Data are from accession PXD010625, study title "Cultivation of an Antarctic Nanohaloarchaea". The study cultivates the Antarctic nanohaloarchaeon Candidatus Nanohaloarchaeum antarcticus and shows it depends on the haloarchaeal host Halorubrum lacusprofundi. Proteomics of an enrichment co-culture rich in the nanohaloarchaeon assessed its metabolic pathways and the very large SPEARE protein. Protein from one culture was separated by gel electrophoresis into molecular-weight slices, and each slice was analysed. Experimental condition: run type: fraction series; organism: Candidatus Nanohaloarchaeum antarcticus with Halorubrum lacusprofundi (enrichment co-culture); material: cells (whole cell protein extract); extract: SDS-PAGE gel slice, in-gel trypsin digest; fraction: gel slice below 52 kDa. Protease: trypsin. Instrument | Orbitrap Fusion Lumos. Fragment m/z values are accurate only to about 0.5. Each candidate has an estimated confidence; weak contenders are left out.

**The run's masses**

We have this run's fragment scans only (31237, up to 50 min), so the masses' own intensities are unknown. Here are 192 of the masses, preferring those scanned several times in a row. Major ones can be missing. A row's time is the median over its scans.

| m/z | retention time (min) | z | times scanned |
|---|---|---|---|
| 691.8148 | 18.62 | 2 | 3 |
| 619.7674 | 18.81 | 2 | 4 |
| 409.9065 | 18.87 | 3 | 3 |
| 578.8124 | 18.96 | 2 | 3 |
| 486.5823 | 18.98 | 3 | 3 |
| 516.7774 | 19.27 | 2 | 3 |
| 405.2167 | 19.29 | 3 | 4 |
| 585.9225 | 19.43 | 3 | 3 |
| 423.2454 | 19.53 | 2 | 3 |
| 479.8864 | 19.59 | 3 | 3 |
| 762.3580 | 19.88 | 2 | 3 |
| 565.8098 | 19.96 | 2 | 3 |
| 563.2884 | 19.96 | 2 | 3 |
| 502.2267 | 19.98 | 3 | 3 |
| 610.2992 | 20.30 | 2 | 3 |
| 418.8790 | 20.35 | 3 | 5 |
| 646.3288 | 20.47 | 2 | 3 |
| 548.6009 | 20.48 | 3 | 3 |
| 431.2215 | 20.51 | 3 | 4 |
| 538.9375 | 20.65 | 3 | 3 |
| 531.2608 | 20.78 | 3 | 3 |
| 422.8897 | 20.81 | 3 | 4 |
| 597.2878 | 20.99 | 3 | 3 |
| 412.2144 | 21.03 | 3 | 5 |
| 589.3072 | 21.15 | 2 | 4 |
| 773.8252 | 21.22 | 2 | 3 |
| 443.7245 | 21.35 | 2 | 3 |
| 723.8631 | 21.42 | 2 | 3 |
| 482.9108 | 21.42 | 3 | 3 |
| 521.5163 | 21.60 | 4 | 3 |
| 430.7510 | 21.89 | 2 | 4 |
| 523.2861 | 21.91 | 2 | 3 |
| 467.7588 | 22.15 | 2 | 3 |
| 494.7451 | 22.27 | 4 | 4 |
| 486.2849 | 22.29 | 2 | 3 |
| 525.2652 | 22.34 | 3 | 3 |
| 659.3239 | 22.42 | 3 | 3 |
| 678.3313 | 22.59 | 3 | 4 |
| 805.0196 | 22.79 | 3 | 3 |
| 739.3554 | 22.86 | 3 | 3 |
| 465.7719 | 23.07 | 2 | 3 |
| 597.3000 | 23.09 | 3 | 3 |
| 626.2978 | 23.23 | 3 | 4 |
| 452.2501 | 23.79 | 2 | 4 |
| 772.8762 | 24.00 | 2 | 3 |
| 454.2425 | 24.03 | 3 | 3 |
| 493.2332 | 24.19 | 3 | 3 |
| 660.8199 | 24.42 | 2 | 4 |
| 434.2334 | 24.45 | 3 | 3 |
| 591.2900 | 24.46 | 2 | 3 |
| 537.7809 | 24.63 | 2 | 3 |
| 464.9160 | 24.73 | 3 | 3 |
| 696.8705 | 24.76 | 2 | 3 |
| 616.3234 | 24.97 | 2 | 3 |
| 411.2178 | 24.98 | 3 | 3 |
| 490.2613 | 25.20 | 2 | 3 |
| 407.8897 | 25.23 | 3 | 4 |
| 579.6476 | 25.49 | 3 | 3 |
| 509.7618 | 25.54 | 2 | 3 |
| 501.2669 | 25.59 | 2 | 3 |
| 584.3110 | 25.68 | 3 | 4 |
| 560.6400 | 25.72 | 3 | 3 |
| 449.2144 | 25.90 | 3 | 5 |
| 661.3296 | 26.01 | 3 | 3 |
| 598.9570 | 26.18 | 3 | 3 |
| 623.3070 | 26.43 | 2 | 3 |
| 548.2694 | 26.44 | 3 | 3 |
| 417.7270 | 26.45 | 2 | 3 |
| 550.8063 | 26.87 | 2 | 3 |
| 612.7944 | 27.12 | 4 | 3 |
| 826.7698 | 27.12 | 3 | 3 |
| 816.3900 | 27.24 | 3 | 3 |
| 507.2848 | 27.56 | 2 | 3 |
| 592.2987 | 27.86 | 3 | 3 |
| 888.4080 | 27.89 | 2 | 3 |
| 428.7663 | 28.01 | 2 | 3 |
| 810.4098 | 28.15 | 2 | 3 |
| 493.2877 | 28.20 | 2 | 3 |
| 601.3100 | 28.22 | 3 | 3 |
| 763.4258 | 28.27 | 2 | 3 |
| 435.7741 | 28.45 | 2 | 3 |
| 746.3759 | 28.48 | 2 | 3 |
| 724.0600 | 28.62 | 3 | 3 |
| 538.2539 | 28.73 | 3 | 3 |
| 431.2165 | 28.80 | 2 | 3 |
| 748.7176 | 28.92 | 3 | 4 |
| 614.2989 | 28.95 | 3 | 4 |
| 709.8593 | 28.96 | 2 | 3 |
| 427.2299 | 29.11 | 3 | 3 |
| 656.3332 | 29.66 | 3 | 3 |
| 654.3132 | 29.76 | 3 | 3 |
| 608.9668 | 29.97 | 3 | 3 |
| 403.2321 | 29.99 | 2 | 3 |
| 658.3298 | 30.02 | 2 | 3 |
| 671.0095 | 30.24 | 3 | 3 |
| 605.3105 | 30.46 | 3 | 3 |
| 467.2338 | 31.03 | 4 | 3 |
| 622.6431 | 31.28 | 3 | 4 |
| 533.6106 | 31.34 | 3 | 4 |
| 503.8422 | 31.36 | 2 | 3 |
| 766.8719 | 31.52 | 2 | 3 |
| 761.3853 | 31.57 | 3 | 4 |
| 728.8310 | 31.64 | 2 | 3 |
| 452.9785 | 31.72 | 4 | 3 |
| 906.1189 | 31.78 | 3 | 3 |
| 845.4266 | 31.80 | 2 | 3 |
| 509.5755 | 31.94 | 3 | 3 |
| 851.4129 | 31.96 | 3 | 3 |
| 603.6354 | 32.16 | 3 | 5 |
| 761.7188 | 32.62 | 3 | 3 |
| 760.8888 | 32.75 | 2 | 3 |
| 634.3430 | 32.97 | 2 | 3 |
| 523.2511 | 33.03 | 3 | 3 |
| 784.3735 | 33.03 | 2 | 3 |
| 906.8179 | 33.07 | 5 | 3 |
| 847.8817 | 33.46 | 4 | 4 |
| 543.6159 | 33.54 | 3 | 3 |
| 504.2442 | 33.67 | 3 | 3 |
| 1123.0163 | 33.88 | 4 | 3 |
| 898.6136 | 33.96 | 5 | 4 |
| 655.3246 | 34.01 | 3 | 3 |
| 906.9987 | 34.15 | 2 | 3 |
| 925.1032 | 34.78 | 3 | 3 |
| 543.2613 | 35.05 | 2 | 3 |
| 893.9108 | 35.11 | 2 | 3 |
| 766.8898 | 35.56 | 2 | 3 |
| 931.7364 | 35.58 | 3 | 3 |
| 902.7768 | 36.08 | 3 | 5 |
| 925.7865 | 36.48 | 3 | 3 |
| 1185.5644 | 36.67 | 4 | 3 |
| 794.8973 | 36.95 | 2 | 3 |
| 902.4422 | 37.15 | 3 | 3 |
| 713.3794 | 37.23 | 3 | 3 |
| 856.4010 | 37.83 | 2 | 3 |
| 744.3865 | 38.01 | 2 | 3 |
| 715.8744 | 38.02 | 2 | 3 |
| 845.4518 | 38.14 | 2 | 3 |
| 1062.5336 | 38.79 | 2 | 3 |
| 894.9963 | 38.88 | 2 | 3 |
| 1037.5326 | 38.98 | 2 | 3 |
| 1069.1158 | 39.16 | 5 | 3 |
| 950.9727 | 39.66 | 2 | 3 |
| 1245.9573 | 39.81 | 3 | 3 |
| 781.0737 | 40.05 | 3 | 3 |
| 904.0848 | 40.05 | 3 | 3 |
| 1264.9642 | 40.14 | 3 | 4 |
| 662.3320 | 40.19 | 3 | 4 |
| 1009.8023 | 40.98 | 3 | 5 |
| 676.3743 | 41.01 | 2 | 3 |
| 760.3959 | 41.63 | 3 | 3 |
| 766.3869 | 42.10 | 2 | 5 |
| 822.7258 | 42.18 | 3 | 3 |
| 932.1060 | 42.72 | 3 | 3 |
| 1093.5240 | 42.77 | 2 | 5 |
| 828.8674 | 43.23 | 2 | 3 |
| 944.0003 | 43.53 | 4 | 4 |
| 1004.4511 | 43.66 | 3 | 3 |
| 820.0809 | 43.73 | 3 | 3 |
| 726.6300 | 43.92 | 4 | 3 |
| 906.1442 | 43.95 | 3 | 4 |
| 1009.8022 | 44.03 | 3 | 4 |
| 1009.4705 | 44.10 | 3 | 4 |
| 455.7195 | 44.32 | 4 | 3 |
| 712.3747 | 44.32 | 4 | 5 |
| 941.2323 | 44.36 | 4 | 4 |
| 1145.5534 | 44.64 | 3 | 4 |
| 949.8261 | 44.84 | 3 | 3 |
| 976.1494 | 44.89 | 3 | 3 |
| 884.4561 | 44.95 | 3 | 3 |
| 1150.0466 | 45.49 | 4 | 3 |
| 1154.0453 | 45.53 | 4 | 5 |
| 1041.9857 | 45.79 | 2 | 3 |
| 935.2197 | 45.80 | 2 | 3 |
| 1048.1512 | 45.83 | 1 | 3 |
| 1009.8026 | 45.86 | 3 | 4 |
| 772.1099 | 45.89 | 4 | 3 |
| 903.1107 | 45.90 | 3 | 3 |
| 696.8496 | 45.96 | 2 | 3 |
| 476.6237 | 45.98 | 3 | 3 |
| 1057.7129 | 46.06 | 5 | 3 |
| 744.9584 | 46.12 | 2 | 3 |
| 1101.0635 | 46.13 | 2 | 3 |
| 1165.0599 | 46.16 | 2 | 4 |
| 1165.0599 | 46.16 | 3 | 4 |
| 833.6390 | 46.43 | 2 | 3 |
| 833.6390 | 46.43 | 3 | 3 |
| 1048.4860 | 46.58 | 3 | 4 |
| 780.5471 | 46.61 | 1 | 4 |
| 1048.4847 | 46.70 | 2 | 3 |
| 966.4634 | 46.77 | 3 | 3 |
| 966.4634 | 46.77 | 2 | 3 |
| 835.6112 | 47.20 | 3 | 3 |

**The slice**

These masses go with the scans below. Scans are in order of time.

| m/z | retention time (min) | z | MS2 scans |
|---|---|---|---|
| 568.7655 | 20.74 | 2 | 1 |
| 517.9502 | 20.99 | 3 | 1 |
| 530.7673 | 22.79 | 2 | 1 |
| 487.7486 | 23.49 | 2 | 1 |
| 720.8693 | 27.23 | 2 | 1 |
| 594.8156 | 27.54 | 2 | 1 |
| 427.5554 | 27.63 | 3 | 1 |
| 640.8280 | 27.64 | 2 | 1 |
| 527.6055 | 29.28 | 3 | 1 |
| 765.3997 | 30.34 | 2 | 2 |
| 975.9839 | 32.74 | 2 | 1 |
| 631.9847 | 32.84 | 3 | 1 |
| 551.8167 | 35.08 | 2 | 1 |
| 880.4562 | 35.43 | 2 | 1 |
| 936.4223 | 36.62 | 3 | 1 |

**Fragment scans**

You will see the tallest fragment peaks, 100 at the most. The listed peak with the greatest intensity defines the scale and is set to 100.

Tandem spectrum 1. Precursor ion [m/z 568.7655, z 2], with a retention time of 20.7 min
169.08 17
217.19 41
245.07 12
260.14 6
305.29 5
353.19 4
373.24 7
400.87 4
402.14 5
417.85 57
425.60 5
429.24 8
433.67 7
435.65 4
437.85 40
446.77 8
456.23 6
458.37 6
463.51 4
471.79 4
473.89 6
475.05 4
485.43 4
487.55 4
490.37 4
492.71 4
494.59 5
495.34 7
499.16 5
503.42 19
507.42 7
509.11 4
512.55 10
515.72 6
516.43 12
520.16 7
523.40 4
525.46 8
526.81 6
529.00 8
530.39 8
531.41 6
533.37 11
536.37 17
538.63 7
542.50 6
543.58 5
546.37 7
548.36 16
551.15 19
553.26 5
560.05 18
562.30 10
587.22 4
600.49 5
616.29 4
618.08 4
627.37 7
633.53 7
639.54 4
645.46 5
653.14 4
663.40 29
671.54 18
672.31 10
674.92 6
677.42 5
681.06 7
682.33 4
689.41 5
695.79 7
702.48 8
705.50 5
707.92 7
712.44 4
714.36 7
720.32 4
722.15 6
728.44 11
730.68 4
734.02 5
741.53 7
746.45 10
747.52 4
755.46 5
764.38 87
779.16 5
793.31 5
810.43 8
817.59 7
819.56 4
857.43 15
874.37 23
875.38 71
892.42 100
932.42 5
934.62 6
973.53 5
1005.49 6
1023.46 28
Peptide: LMQTDENTGK (prob. 85%)
Annotated peaks: 217.19 = a(2), 245.07 = b(2), 305.29 = y(3), 373.24 = b(3), 437.85 = y(8)-H2O++, 446.77 = y(8)++, 456.23 = b(4)-H2O, 503.42 = y(9)-H2O++, 512.55 = y(9)++, 548.36 = y(5), 560.05 = parent-H2O++, 663.40 = y(6), 746.45 = y(7)-H2O, 747.52 = y(7)-H2O M+1, 764.38 = y(7), 874.37 = y(8)-H2O, 875.38 = y(8)-NH3, 892.42 = y(8), 1005.49 = y(9)-H2O, 1023.46 = y(9)

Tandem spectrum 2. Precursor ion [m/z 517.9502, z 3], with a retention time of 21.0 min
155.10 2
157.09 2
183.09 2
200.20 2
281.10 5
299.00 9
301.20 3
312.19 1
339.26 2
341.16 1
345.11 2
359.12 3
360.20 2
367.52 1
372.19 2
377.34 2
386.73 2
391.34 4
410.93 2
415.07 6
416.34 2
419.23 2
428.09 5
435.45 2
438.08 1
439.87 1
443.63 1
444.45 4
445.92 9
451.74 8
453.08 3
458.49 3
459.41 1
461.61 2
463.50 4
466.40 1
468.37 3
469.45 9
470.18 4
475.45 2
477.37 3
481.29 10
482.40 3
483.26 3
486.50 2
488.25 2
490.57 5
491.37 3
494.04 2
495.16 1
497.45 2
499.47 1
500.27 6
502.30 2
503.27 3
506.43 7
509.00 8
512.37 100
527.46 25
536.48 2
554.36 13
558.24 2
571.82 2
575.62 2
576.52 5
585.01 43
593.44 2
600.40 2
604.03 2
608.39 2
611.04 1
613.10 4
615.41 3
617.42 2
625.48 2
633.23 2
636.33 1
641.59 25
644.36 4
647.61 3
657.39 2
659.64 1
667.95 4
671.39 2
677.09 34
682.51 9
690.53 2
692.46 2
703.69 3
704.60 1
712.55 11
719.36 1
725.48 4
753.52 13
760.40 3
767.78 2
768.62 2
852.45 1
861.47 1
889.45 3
Peptide: QAALDYHAKPRPGK (prob. 98%)
Annotated peaks: 301.20 = y(3), 377.34 = y(7)++, 445.92 = y(8)++, 469.45 = b(13)+++ or y(13)-H2O+++, 481.29 = b(5)-H2O, 482.40 = b(5)-H2O M+1, 512.37 = parent-H2O+++, 527.46 = y(9)++, 554.36 = y(5), 585.01 = y(10)++, 641.59 = y(11)++, 644.36 = b(6)-H2O, 677.09 = y(12)++, 682.51 = y(6), 712.55 = y(13)++, 753.52 = y(7)

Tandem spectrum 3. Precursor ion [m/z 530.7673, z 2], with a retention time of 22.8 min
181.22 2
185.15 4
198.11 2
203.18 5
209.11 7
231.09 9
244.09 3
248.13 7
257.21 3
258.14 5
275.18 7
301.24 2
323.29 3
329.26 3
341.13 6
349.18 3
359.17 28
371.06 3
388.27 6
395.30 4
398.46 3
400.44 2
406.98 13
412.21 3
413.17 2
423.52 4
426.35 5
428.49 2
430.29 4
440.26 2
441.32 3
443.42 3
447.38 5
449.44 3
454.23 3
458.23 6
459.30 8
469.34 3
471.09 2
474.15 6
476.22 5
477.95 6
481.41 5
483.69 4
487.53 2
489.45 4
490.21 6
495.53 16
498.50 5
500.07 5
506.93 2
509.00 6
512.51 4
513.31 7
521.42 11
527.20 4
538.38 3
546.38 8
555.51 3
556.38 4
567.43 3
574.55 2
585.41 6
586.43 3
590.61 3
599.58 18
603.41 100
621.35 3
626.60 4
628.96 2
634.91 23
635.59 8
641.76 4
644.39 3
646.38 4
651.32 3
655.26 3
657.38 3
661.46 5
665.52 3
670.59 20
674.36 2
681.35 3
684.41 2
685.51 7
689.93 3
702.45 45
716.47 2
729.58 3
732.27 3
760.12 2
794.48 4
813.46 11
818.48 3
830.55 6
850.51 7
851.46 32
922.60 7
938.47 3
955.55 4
Peptide: DDQVGSAIQK (prob. 99%)
Annotated peaks: 203.18 = a(2), 231.09 = b(2), 257.21 = y(2)-H2O, 275.18 = y(2), 341.13 = b(3)-H2O, 359.17 = b(3), 388.27 = y(3), 406.98 = y(8)-H2O++, 440.26 = b(4)-H2O, 458.23 = b(4), 459.30 = y(4), 546.38 = y(5), 585.41 = y(6)-H2O, 603.41 = y(6), 655.26 = b(7)-H2O, 684.41 = y(7)-H2O, 702.45 = y(7), 813.46 = y(8)-NH3, 830.55 = y(8)

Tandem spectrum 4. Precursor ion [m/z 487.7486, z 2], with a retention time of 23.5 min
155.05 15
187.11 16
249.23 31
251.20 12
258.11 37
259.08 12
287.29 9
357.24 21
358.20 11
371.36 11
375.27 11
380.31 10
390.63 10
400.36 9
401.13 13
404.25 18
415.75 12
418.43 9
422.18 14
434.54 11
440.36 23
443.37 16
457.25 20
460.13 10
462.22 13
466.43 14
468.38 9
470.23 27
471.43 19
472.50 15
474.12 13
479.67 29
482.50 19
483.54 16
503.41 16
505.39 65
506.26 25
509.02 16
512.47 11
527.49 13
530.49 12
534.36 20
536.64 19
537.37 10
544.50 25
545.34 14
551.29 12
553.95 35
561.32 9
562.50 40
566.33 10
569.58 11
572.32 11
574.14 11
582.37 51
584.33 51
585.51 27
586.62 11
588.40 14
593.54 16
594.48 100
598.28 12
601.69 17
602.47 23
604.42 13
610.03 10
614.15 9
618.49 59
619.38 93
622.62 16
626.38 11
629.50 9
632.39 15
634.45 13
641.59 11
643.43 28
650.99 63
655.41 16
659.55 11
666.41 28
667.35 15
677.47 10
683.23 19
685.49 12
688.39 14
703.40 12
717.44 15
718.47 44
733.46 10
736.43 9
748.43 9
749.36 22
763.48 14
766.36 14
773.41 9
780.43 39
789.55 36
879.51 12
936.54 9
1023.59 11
Peptide: DAAVITGGDR (prob. 75%)
Annotated peaks: 187.11 = b(2), 258.11 = b(3), 357.24 = b(4), 404.25 = y(4), 470.23 = b(5), 505.39 = y(5), 506.26 = y(5) M+1, 618.49 = y(6), 685.49 = b(8), 717.44 = y(7)

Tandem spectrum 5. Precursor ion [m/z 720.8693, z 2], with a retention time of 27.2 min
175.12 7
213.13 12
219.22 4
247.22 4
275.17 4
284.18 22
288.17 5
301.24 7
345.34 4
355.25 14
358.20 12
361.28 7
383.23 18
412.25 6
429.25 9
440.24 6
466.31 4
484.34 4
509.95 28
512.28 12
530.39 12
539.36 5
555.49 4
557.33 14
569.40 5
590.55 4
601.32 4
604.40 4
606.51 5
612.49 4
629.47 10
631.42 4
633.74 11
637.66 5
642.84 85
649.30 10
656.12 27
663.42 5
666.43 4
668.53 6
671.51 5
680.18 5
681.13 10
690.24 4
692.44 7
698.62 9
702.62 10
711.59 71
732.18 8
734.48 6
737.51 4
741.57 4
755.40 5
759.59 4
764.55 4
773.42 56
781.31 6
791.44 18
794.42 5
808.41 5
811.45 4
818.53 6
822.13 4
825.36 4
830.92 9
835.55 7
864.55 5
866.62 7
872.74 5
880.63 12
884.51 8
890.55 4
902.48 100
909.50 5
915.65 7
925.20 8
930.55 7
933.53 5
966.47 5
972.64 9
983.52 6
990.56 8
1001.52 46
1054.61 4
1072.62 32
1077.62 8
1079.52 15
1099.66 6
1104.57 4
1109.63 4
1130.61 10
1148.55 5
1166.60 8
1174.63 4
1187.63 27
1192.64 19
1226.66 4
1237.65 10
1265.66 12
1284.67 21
Peptide: GVPDAVEGSVTAGPGK (prob. 99%)
Annotated peaks: 284.18 = y(3)-NH3, 301.24 = y(3), 358.20 = y(4), 429.25 = y(5), 440.24 = b(5), 512.28 = y(6)-H2O, 530.39 = y(6), 539.36 = b(6), 629.47 = y(7), 642.84 = y(14)++, 711.59 = parent-H2O++, 755.40 = y(9)-H2O, 773.42 = y(9), 794.42 = b(9)-H2O, 884.51 = y(10)-H2O, 902.48 = y(10), 983.52 = y(11)-H2O, 1001.52 = y(11), 1054.61 = y(12)-H2O, 1072.62 = y(12), 1187.63 = y(13), 1237.65 = b(14), 1284.67 = y(14)

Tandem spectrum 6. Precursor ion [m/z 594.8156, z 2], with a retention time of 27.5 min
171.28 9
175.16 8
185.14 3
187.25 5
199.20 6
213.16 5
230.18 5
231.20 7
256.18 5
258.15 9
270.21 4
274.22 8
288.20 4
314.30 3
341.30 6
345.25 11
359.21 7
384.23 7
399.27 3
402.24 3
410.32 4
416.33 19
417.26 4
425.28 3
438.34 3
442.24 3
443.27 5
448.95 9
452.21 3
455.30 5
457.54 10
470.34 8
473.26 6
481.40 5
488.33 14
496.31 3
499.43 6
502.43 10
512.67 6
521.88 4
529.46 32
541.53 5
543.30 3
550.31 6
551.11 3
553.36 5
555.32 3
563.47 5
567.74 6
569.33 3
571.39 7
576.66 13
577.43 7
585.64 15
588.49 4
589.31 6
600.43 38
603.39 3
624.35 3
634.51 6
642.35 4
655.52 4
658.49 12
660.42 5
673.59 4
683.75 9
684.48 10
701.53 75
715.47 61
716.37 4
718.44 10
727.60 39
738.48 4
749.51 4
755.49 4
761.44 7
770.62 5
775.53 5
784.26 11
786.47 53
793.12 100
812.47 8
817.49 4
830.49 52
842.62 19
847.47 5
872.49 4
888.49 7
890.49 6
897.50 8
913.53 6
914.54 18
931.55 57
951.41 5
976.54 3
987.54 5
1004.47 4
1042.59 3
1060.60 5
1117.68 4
Peptide: AGETETALAAVR (prob. 99%)
Annotated peaks: 175.16 = y(1), 230.18 = a(3), 256.18 = y(2)-H2O, 258.15 = b(3), 274.22 = y(2), 345.25 = y(3), 359.21 = b(4), 399.27 = y(4)-NH3, 416.33 = y(4), 417.26 = y(4) M+1, 457.54 = y(9)-H2O++, 470.34 = b(5)-H2O, 488.33 = b(5), 529.46 = y(5), 585.64 = parent-H2O++, 589.31 = b(6), 600.43 = y(6), 642.35 = b(7)-H2O, 660.42 = b(7), 684.48 = y(7)-NH3, 701.53 = y(7), 755.49 = b(8)-H2O, 812.47 = y(8)-H2O, 830.49 = y(8), 897.50 = b(10)-H2O, 913.53 = y(9)-H2O, 914.54 = y(9)-NH3, 931.55 = y(9), 1042.59 = y(10)-H2O, 1060.60 = y(10), 1117.68 = y(11)

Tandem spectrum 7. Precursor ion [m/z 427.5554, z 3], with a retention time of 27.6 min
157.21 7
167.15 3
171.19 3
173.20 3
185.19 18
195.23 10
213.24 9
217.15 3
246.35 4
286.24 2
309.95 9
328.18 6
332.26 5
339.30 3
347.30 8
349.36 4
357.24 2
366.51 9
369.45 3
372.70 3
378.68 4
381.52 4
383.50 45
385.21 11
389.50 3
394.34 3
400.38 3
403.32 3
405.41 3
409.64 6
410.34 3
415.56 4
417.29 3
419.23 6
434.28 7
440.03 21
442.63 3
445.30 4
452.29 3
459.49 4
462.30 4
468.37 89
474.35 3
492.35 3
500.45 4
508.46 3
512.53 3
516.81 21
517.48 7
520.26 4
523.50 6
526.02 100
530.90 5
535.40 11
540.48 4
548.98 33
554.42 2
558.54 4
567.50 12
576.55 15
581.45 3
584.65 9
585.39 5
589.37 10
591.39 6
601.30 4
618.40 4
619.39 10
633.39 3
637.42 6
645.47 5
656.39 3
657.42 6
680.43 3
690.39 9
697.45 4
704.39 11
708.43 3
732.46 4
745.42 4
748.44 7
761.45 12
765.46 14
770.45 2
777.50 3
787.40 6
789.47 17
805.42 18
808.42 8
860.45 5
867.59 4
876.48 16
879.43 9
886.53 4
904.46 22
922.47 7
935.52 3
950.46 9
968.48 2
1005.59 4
Peptide: ETDGLFRDTVK (prob. 99%)
Annotated peaks: 309.95 = y(5)++, 347.30 = y(3), 383.50 = y(6)++, 385.21 = b(4)-H2O, 440.03 = y(7)++, 462.30 = y(4), 468.37 = y(8)++, 516.81 = y(9)-H2O++, 526.02 = y(9)++, 567.50 = y(10)-H2O++ or b(10)++, 576.55 = y(10)++, 618.40 = y(5), 765.46 = y(6), 935.52 = y(8)

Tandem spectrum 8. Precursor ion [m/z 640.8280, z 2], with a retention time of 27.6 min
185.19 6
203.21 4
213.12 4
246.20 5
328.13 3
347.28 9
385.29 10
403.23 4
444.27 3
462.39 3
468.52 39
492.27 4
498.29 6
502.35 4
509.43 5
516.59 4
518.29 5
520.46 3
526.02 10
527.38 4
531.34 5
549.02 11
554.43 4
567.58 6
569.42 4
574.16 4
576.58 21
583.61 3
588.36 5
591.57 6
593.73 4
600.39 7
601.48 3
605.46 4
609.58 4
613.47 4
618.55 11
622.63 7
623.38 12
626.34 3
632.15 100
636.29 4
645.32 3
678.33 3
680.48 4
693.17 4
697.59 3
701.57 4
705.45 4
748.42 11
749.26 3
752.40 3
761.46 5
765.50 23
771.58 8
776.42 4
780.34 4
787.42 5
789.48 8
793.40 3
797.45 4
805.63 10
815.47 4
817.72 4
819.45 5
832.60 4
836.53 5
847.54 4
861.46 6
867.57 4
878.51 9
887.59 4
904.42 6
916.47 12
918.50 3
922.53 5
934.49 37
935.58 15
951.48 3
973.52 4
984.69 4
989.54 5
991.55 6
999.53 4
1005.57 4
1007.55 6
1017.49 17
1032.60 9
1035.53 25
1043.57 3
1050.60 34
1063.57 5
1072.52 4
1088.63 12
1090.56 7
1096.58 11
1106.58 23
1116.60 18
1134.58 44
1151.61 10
Same neutral mass as scan 7, at another charge and at about the same time. Shared peaks include that scan's y(3), y(4), y(5), y(6), y(8), y(8)++, y(9)++ and y(10)++.
Peptide: ETDGLFRDTVK (prob. 99%)
Annotated peaks: 203.21 = a(2), 213.12 = b(2)-H2O, 246.20 = y(2), 328.13 = b(3)-H2O, 347.28 = y(3), 385.29 = b(4)-H2O, 403.23 = b(4), 444.27 = y(4)-H2O, 462.39 = y(4), 468.52 = y(8)++, 498.29 = b(5)-H2O, 526.02 = y(9)++, 576.58 = y(10)++, 600.39 = y(5)-H2O, 618.55 = y(5), 632.15 = parent-H2O++, 645.32 = b(6)-H2O, 748.42 = y(6)-NH3, 749.26 = y(6)-NH3 M+1, 765.50 = y(6), 819.45 = b(7), 878.51 = y(7), 916.47 = b(8)-H2O, 918.50 = y(8)-NH3, 934.49 = b(8), 935.58 = y(8), 1007.55 = a(9), 1017.49 = b(9)-H2O, 1032.60 = y(9)-H2O, 1035.53 = b(9), 1050.60 = y(9), 1106.58 = a(10), 1116.60 = b(10)-H2O, 1134.58 = b(10), 1151.61 = y(10)

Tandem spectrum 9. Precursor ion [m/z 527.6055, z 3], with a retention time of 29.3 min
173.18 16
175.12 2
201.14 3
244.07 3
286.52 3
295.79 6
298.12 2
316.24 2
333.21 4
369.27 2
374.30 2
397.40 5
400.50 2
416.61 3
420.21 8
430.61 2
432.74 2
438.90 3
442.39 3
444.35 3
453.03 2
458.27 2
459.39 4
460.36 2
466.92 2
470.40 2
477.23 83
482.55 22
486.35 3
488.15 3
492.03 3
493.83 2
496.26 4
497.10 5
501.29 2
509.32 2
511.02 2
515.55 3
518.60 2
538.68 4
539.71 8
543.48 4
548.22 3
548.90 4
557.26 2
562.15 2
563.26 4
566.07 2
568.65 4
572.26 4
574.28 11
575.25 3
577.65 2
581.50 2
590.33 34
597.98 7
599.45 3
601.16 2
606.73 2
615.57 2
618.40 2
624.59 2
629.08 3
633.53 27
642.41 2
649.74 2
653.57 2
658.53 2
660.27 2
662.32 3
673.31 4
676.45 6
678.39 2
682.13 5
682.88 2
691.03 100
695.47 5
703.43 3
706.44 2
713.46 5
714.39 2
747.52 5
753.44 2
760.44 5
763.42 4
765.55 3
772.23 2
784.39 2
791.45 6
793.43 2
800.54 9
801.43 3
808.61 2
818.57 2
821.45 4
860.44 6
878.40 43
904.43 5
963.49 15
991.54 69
Peptide: SLDERGYGLLGSSAR (prob. 99%)
Annotated peaks: 173.18 = a(2), 175.12 = y(1), 201.14 = b(2), 298.12 = b(3)-H2O, 333.21 = y(3), 420.21 = y(4), 477.23 = y(5), 482.55 = y(10)-NH3++, 496.26 = b(9)++, 590.33 = y(6), 633.53 = y(12)++, 691.03 = y(13)++, 703.43 = y(7), 760.44 = y(8), 821.45 = b(7), 878.40 = b(8), 963.49 = y(10)-NH3 or a(9), 991.54 = b(9)

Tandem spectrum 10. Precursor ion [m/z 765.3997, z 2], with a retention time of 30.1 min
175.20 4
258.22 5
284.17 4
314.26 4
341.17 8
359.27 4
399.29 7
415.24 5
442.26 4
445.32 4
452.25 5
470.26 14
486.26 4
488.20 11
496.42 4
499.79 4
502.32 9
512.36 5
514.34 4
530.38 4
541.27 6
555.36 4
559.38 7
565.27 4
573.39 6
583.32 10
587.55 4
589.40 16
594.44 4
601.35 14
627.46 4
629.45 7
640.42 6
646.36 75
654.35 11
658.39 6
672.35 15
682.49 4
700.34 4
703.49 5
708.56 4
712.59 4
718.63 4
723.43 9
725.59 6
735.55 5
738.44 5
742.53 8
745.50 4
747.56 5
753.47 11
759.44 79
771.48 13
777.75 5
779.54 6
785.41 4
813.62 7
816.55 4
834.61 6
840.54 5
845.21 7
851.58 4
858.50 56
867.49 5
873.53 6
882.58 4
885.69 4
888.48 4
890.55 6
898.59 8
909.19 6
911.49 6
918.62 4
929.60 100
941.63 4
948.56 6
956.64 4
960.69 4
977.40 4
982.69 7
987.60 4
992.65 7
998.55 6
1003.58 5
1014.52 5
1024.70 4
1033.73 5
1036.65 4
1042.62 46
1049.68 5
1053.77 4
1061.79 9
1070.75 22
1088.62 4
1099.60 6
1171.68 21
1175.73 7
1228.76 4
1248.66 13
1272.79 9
Peptide: ADATEIAVIGSGAQAR (prob. 99%)
Annotated peaks: 175.20 = y(1), 258.22 = b(3), 341.17 = b(4)-H2O, 359.27 = b(4), 445.32 = y(4), 470.26 = b(5)-H2O, 488.20 = b(5), 502.32 = y(5), 573.39 = a(6), 583.32 = b(6)-H2O, 589.40 = y(6), 601.35 = b(6), 646.36 = y(7), 654.35 = b(7)-H2O, 672.35 = b(7), 753.47 = b(8)-H2O, 759.44 = y(8), 771.48 = b(8), 840.54 = y(9)-H2O, 858.50 = y(9), 929.60 = y(10), 941.63 = b(10), 1024.70 = y(11)-H2O, 1042.62 = y(11), 1171.68 = y(12), 1272.79 = y(13)

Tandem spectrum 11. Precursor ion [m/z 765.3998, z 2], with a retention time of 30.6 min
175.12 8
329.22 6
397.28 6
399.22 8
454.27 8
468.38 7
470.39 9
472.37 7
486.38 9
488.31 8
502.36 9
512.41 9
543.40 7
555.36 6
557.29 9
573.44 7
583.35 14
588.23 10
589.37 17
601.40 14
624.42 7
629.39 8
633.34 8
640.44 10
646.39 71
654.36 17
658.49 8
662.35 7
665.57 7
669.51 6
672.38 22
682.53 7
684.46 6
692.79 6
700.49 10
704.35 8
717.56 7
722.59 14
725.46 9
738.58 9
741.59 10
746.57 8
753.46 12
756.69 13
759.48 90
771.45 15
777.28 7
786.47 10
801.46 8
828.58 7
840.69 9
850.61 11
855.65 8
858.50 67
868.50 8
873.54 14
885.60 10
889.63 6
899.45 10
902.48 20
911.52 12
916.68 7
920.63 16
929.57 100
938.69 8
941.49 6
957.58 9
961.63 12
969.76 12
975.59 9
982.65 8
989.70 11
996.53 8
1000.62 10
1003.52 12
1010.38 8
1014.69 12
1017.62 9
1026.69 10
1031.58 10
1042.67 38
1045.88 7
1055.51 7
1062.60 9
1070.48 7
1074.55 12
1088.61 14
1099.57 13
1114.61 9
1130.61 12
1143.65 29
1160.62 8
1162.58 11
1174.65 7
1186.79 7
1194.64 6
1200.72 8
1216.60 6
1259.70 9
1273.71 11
The same precursor as scan 10 and at about the same time. Recurring here: scan 10's y(1), y(5), y(6), y(7), y(8), y(9), y(10) and y(11).
Peptide: ADATEIAVIGSGAQAR (prob. 99%)
Annotated peaks: 175.12 = y(1), 488.31 = b(5), 502.36 = y(5), 573.44 = a(6), 583.35 = b(6)-H2O, 589.37 = y(6), 601.40 = b(6), 629.39 = y(7)-NH3, 646.39 = y(7), 654.36 = b(7)-H2O, 672.38 = b(7), 753.46 = b(8)-H2O, 756.69 = parent-H2O++, 759.48 = y(8), 771.45 = b(8), 858.50 = y(9), 911.52 = y(10)-H2O, 929.57 = y(10), 941.49 = b(10), 1000.62 = a(11), 1042.67 = y(11)

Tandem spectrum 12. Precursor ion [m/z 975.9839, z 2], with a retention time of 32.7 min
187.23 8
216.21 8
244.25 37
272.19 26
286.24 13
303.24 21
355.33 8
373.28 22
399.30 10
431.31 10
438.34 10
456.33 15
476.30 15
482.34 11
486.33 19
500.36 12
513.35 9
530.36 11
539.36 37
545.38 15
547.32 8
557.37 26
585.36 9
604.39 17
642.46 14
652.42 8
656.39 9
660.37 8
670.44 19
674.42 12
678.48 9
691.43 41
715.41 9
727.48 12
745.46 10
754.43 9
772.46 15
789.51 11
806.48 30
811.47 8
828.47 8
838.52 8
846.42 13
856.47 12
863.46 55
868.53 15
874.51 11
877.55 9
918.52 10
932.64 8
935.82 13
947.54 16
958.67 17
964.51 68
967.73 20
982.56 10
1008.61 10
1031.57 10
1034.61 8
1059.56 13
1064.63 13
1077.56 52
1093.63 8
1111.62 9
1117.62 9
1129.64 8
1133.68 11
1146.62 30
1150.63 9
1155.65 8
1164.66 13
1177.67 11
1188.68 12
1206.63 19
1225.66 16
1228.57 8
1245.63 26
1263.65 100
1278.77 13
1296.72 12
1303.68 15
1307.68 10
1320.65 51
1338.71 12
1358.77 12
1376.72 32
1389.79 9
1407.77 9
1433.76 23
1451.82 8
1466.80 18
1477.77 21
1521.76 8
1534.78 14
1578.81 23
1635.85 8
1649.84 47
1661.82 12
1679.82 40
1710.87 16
Peptide: unassigned

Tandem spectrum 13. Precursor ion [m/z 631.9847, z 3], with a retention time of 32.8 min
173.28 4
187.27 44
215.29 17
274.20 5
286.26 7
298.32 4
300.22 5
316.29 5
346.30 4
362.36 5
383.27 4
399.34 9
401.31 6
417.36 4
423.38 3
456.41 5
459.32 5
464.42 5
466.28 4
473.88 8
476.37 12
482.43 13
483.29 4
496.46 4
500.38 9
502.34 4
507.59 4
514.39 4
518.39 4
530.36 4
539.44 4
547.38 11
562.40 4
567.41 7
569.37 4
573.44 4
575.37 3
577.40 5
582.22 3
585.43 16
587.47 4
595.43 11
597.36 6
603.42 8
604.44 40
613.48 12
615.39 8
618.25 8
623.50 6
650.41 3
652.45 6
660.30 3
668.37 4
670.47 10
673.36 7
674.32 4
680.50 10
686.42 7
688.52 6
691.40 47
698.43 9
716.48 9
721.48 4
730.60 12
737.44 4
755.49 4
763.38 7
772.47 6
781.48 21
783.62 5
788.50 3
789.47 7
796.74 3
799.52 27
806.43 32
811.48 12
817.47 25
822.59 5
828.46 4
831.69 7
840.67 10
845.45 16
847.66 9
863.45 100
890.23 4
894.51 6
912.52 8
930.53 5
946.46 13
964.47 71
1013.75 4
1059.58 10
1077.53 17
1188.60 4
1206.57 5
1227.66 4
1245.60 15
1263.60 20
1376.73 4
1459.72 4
Peptide: TITTTLGELTGDSGANNTK (prob. 99%)
Annotated peaks: 187.27 = a(2), 215.29 = b(2), 274.20 = y(5)++, 298.32 = b(3)-H2O, 316.29 = b(3), 362.36 = y(3), 399.34 = b(4)-H2O, 417.36 = b(4), 459.32 = y(4)-NH3, 476.37 = y(4), 500.38 = b(5)-H2O, 518.39 = b(5), 539.44 = y(11)++, 547.38 = y(5), 604.44 = y(6), 613.48 = b(6)-H2O, 670.47 = b(7)-H2O, 673.36 = y(7)-H2O, 674.32 = y(7)-H2O M+1, 688.52 = b(7), 691.40 = y(7), 730.60 = y(15)-H2O++, 788.50 = y(8)-H2O, 799.52 = b(8)-H2O, 806.43 = y(8), 817.47 = b(8), 840.67 = y(17)++, 845.45 = y(9)-H2O, 863.45 = y(9), 912.52 = b(9)-H2O, 930.53 = b(9), 946.46 = y(10)-H2O, 964.47 = y(10), 1059.58 = y(11)-H2O, 1077.53 = y(11), 1188.60 = y(12)-H2O, 1206.57 = y(12), 1245.60 = y(13)-H2O, 1263.60 = y(13), 1376.73 = y(14), 1459.72 = y(15)-H2O

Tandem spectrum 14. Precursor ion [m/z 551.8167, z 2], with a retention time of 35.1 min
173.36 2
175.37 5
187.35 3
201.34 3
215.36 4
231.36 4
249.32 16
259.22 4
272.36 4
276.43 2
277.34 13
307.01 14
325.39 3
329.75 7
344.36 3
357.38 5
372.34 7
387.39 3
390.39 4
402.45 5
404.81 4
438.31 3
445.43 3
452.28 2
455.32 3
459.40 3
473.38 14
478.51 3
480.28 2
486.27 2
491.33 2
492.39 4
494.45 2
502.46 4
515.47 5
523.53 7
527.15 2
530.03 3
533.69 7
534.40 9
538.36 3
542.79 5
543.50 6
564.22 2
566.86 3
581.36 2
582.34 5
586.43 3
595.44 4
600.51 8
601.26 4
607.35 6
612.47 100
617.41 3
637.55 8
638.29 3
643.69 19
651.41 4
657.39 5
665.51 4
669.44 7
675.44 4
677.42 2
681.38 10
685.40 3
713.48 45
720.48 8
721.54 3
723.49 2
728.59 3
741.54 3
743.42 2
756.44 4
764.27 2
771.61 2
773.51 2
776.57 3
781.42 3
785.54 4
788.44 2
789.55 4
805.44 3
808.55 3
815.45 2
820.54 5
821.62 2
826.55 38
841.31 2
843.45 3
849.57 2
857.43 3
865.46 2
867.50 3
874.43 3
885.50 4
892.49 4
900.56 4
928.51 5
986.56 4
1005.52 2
Peptide: EFLTPINIR (prob. 99%)
Annotated peaks: 249.32 = a(2), 259.22 = b(2)-H2O, 277.34 = b(2), 307.01 = y(5)++, 372.34 = b(3)-H2O, 473.38 = b(4)-H2O, 491.33 = b(4), 515.47 = y(4), 595.44 = y(5)-NH3, 612.47 = y(5), 713.48 = y(6), 808.55 = y(7)-H2O, 815.45 = b(7), 826.55 = y(7), 928.51 = b(8)

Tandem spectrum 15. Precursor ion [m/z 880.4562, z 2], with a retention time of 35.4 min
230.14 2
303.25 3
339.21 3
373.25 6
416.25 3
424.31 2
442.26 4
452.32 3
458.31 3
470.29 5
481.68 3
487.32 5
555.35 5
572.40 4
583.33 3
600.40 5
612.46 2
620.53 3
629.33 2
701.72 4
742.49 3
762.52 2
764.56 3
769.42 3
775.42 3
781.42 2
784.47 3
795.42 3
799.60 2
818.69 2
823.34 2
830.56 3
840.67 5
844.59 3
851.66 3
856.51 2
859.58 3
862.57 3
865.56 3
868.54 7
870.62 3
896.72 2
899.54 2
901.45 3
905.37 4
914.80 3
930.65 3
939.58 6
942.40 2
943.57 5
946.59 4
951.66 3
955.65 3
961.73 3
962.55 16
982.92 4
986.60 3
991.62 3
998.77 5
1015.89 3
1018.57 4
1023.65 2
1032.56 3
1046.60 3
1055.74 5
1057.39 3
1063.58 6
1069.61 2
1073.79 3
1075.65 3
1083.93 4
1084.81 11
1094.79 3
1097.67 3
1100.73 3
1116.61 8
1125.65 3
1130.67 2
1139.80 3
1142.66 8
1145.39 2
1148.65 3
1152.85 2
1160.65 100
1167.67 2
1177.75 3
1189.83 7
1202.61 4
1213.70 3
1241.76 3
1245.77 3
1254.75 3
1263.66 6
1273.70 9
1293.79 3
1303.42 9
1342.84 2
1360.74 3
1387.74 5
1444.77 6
Peptide: LAMGNLPTPTYLDTPR (prob. 99%)
Annotated peaks: 487.32 = b(5), 572.40 = a(6), 600.40 = b(6), 764.56 = y(6), 781.42 = b(8)-NH3, 865.56 = y(7), 962.55 = y(8), 1046.60 = y(9)-NH3, 1063.58 = y(9), 1142.66 = y(10)-H2O or b(11)-NH3, 1160.65 = y(10), 1254.75 = b(12)-H2O, 1273.70 = y(11), 1444.77 = y(13)

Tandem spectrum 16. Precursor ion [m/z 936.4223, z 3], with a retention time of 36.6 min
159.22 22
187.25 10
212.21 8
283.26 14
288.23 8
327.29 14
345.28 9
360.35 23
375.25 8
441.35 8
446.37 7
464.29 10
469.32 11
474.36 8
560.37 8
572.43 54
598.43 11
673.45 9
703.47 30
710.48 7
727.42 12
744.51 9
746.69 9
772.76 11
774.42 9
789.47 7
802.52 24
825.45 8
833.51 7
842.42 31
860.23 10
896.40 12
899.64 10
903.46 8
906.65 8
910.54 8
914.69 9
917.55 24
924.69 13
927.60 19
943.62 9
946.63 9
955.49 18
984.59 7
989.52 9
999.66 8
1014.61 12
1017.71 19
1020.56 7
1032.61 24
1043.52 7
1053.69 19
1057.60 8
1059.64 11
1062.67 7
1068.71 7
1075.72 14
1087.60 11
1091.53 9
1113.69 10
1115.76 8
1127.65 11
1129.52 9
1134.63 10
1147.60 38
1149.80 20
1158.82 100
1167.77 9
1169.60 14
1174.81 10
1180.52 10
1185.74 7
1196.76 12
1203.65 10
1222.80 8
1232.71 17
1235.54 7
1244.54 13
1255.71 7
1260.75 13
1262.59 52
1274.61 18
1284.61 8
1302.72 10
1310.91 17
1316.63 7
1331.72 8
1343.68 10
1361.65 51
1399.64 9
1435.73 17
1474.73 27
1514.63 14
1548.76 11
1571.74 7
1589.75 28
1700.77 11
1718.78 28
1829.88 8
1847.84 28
Peptide: SVTGFPNAWEEDIVDDDDVMPDGRK (prob. 99%)
Annotated peaks: 159.22 = imm W, 187.25 = b(2), 288.23 = b(3), 327.29 = b(4)-H2O, 345.28 = b(4), 360.35 = y(3), 474.36 = b(5)-H2O, 572.43 = y(5), 703.47 = y(6) or b(7), 774.42 = b(8), 802.52 = y(7), 860.23 = y(15)++, 917.55 = y(8), 924.69 = y(16)++, 943.62 = b(9)-NH3, 1017.71 = y(17)++, 1032.61 = y(9), 1147.60 = y(10), 1158.82 = y(20)++, 1260.75 = y(22)++, 1262.59 = y(11), 1316.63 = b(12)-NH3, 1343.68 = y(12)-H2O, 1361.65 = y(12), 1474.73 = y(13), 1571.74 = y(14)-H2O, 1589.75 = y(14), 1718.78 = y(15), 1829.88 = y(16)-H2O, 1847.84 = y(16)

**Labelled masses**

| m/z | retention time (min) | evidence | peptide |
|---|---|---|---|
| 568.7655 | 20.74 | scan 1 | LMQTDENTGK |
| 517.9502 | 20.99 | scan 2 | QAALDYHAKPRPGK |
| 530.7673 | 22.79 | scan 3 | DDQVGSAIQK |
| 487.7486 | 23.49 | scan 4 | DAAVITGGDR (uncertain) |
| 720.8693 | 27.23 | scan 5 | GVPDAVEGSVTAGPGK |
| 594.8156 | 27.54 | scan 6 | AGETETALAAVR |
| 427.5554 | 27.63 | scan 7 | ETDGLFRDTVK |
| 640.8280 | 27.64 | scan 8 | ETDGLFRDTVK |
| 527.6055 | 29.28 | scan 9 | SLDERGYGLLGSSAR |
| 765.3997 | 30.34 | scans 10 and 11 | ADATEIAVIGSGAQAR |
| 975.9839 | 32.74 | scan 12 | no label |
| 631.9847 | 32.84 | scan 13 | TITTTLGELTGDSGANNTK |
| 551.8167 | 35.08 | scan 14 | EFLTPINIR |
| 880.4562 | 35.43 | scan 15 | LAMGNLPTPTYLDTPR |
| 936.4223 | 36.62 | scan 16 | SVTGFPNAWEEDIVDDDDVMPDGRK |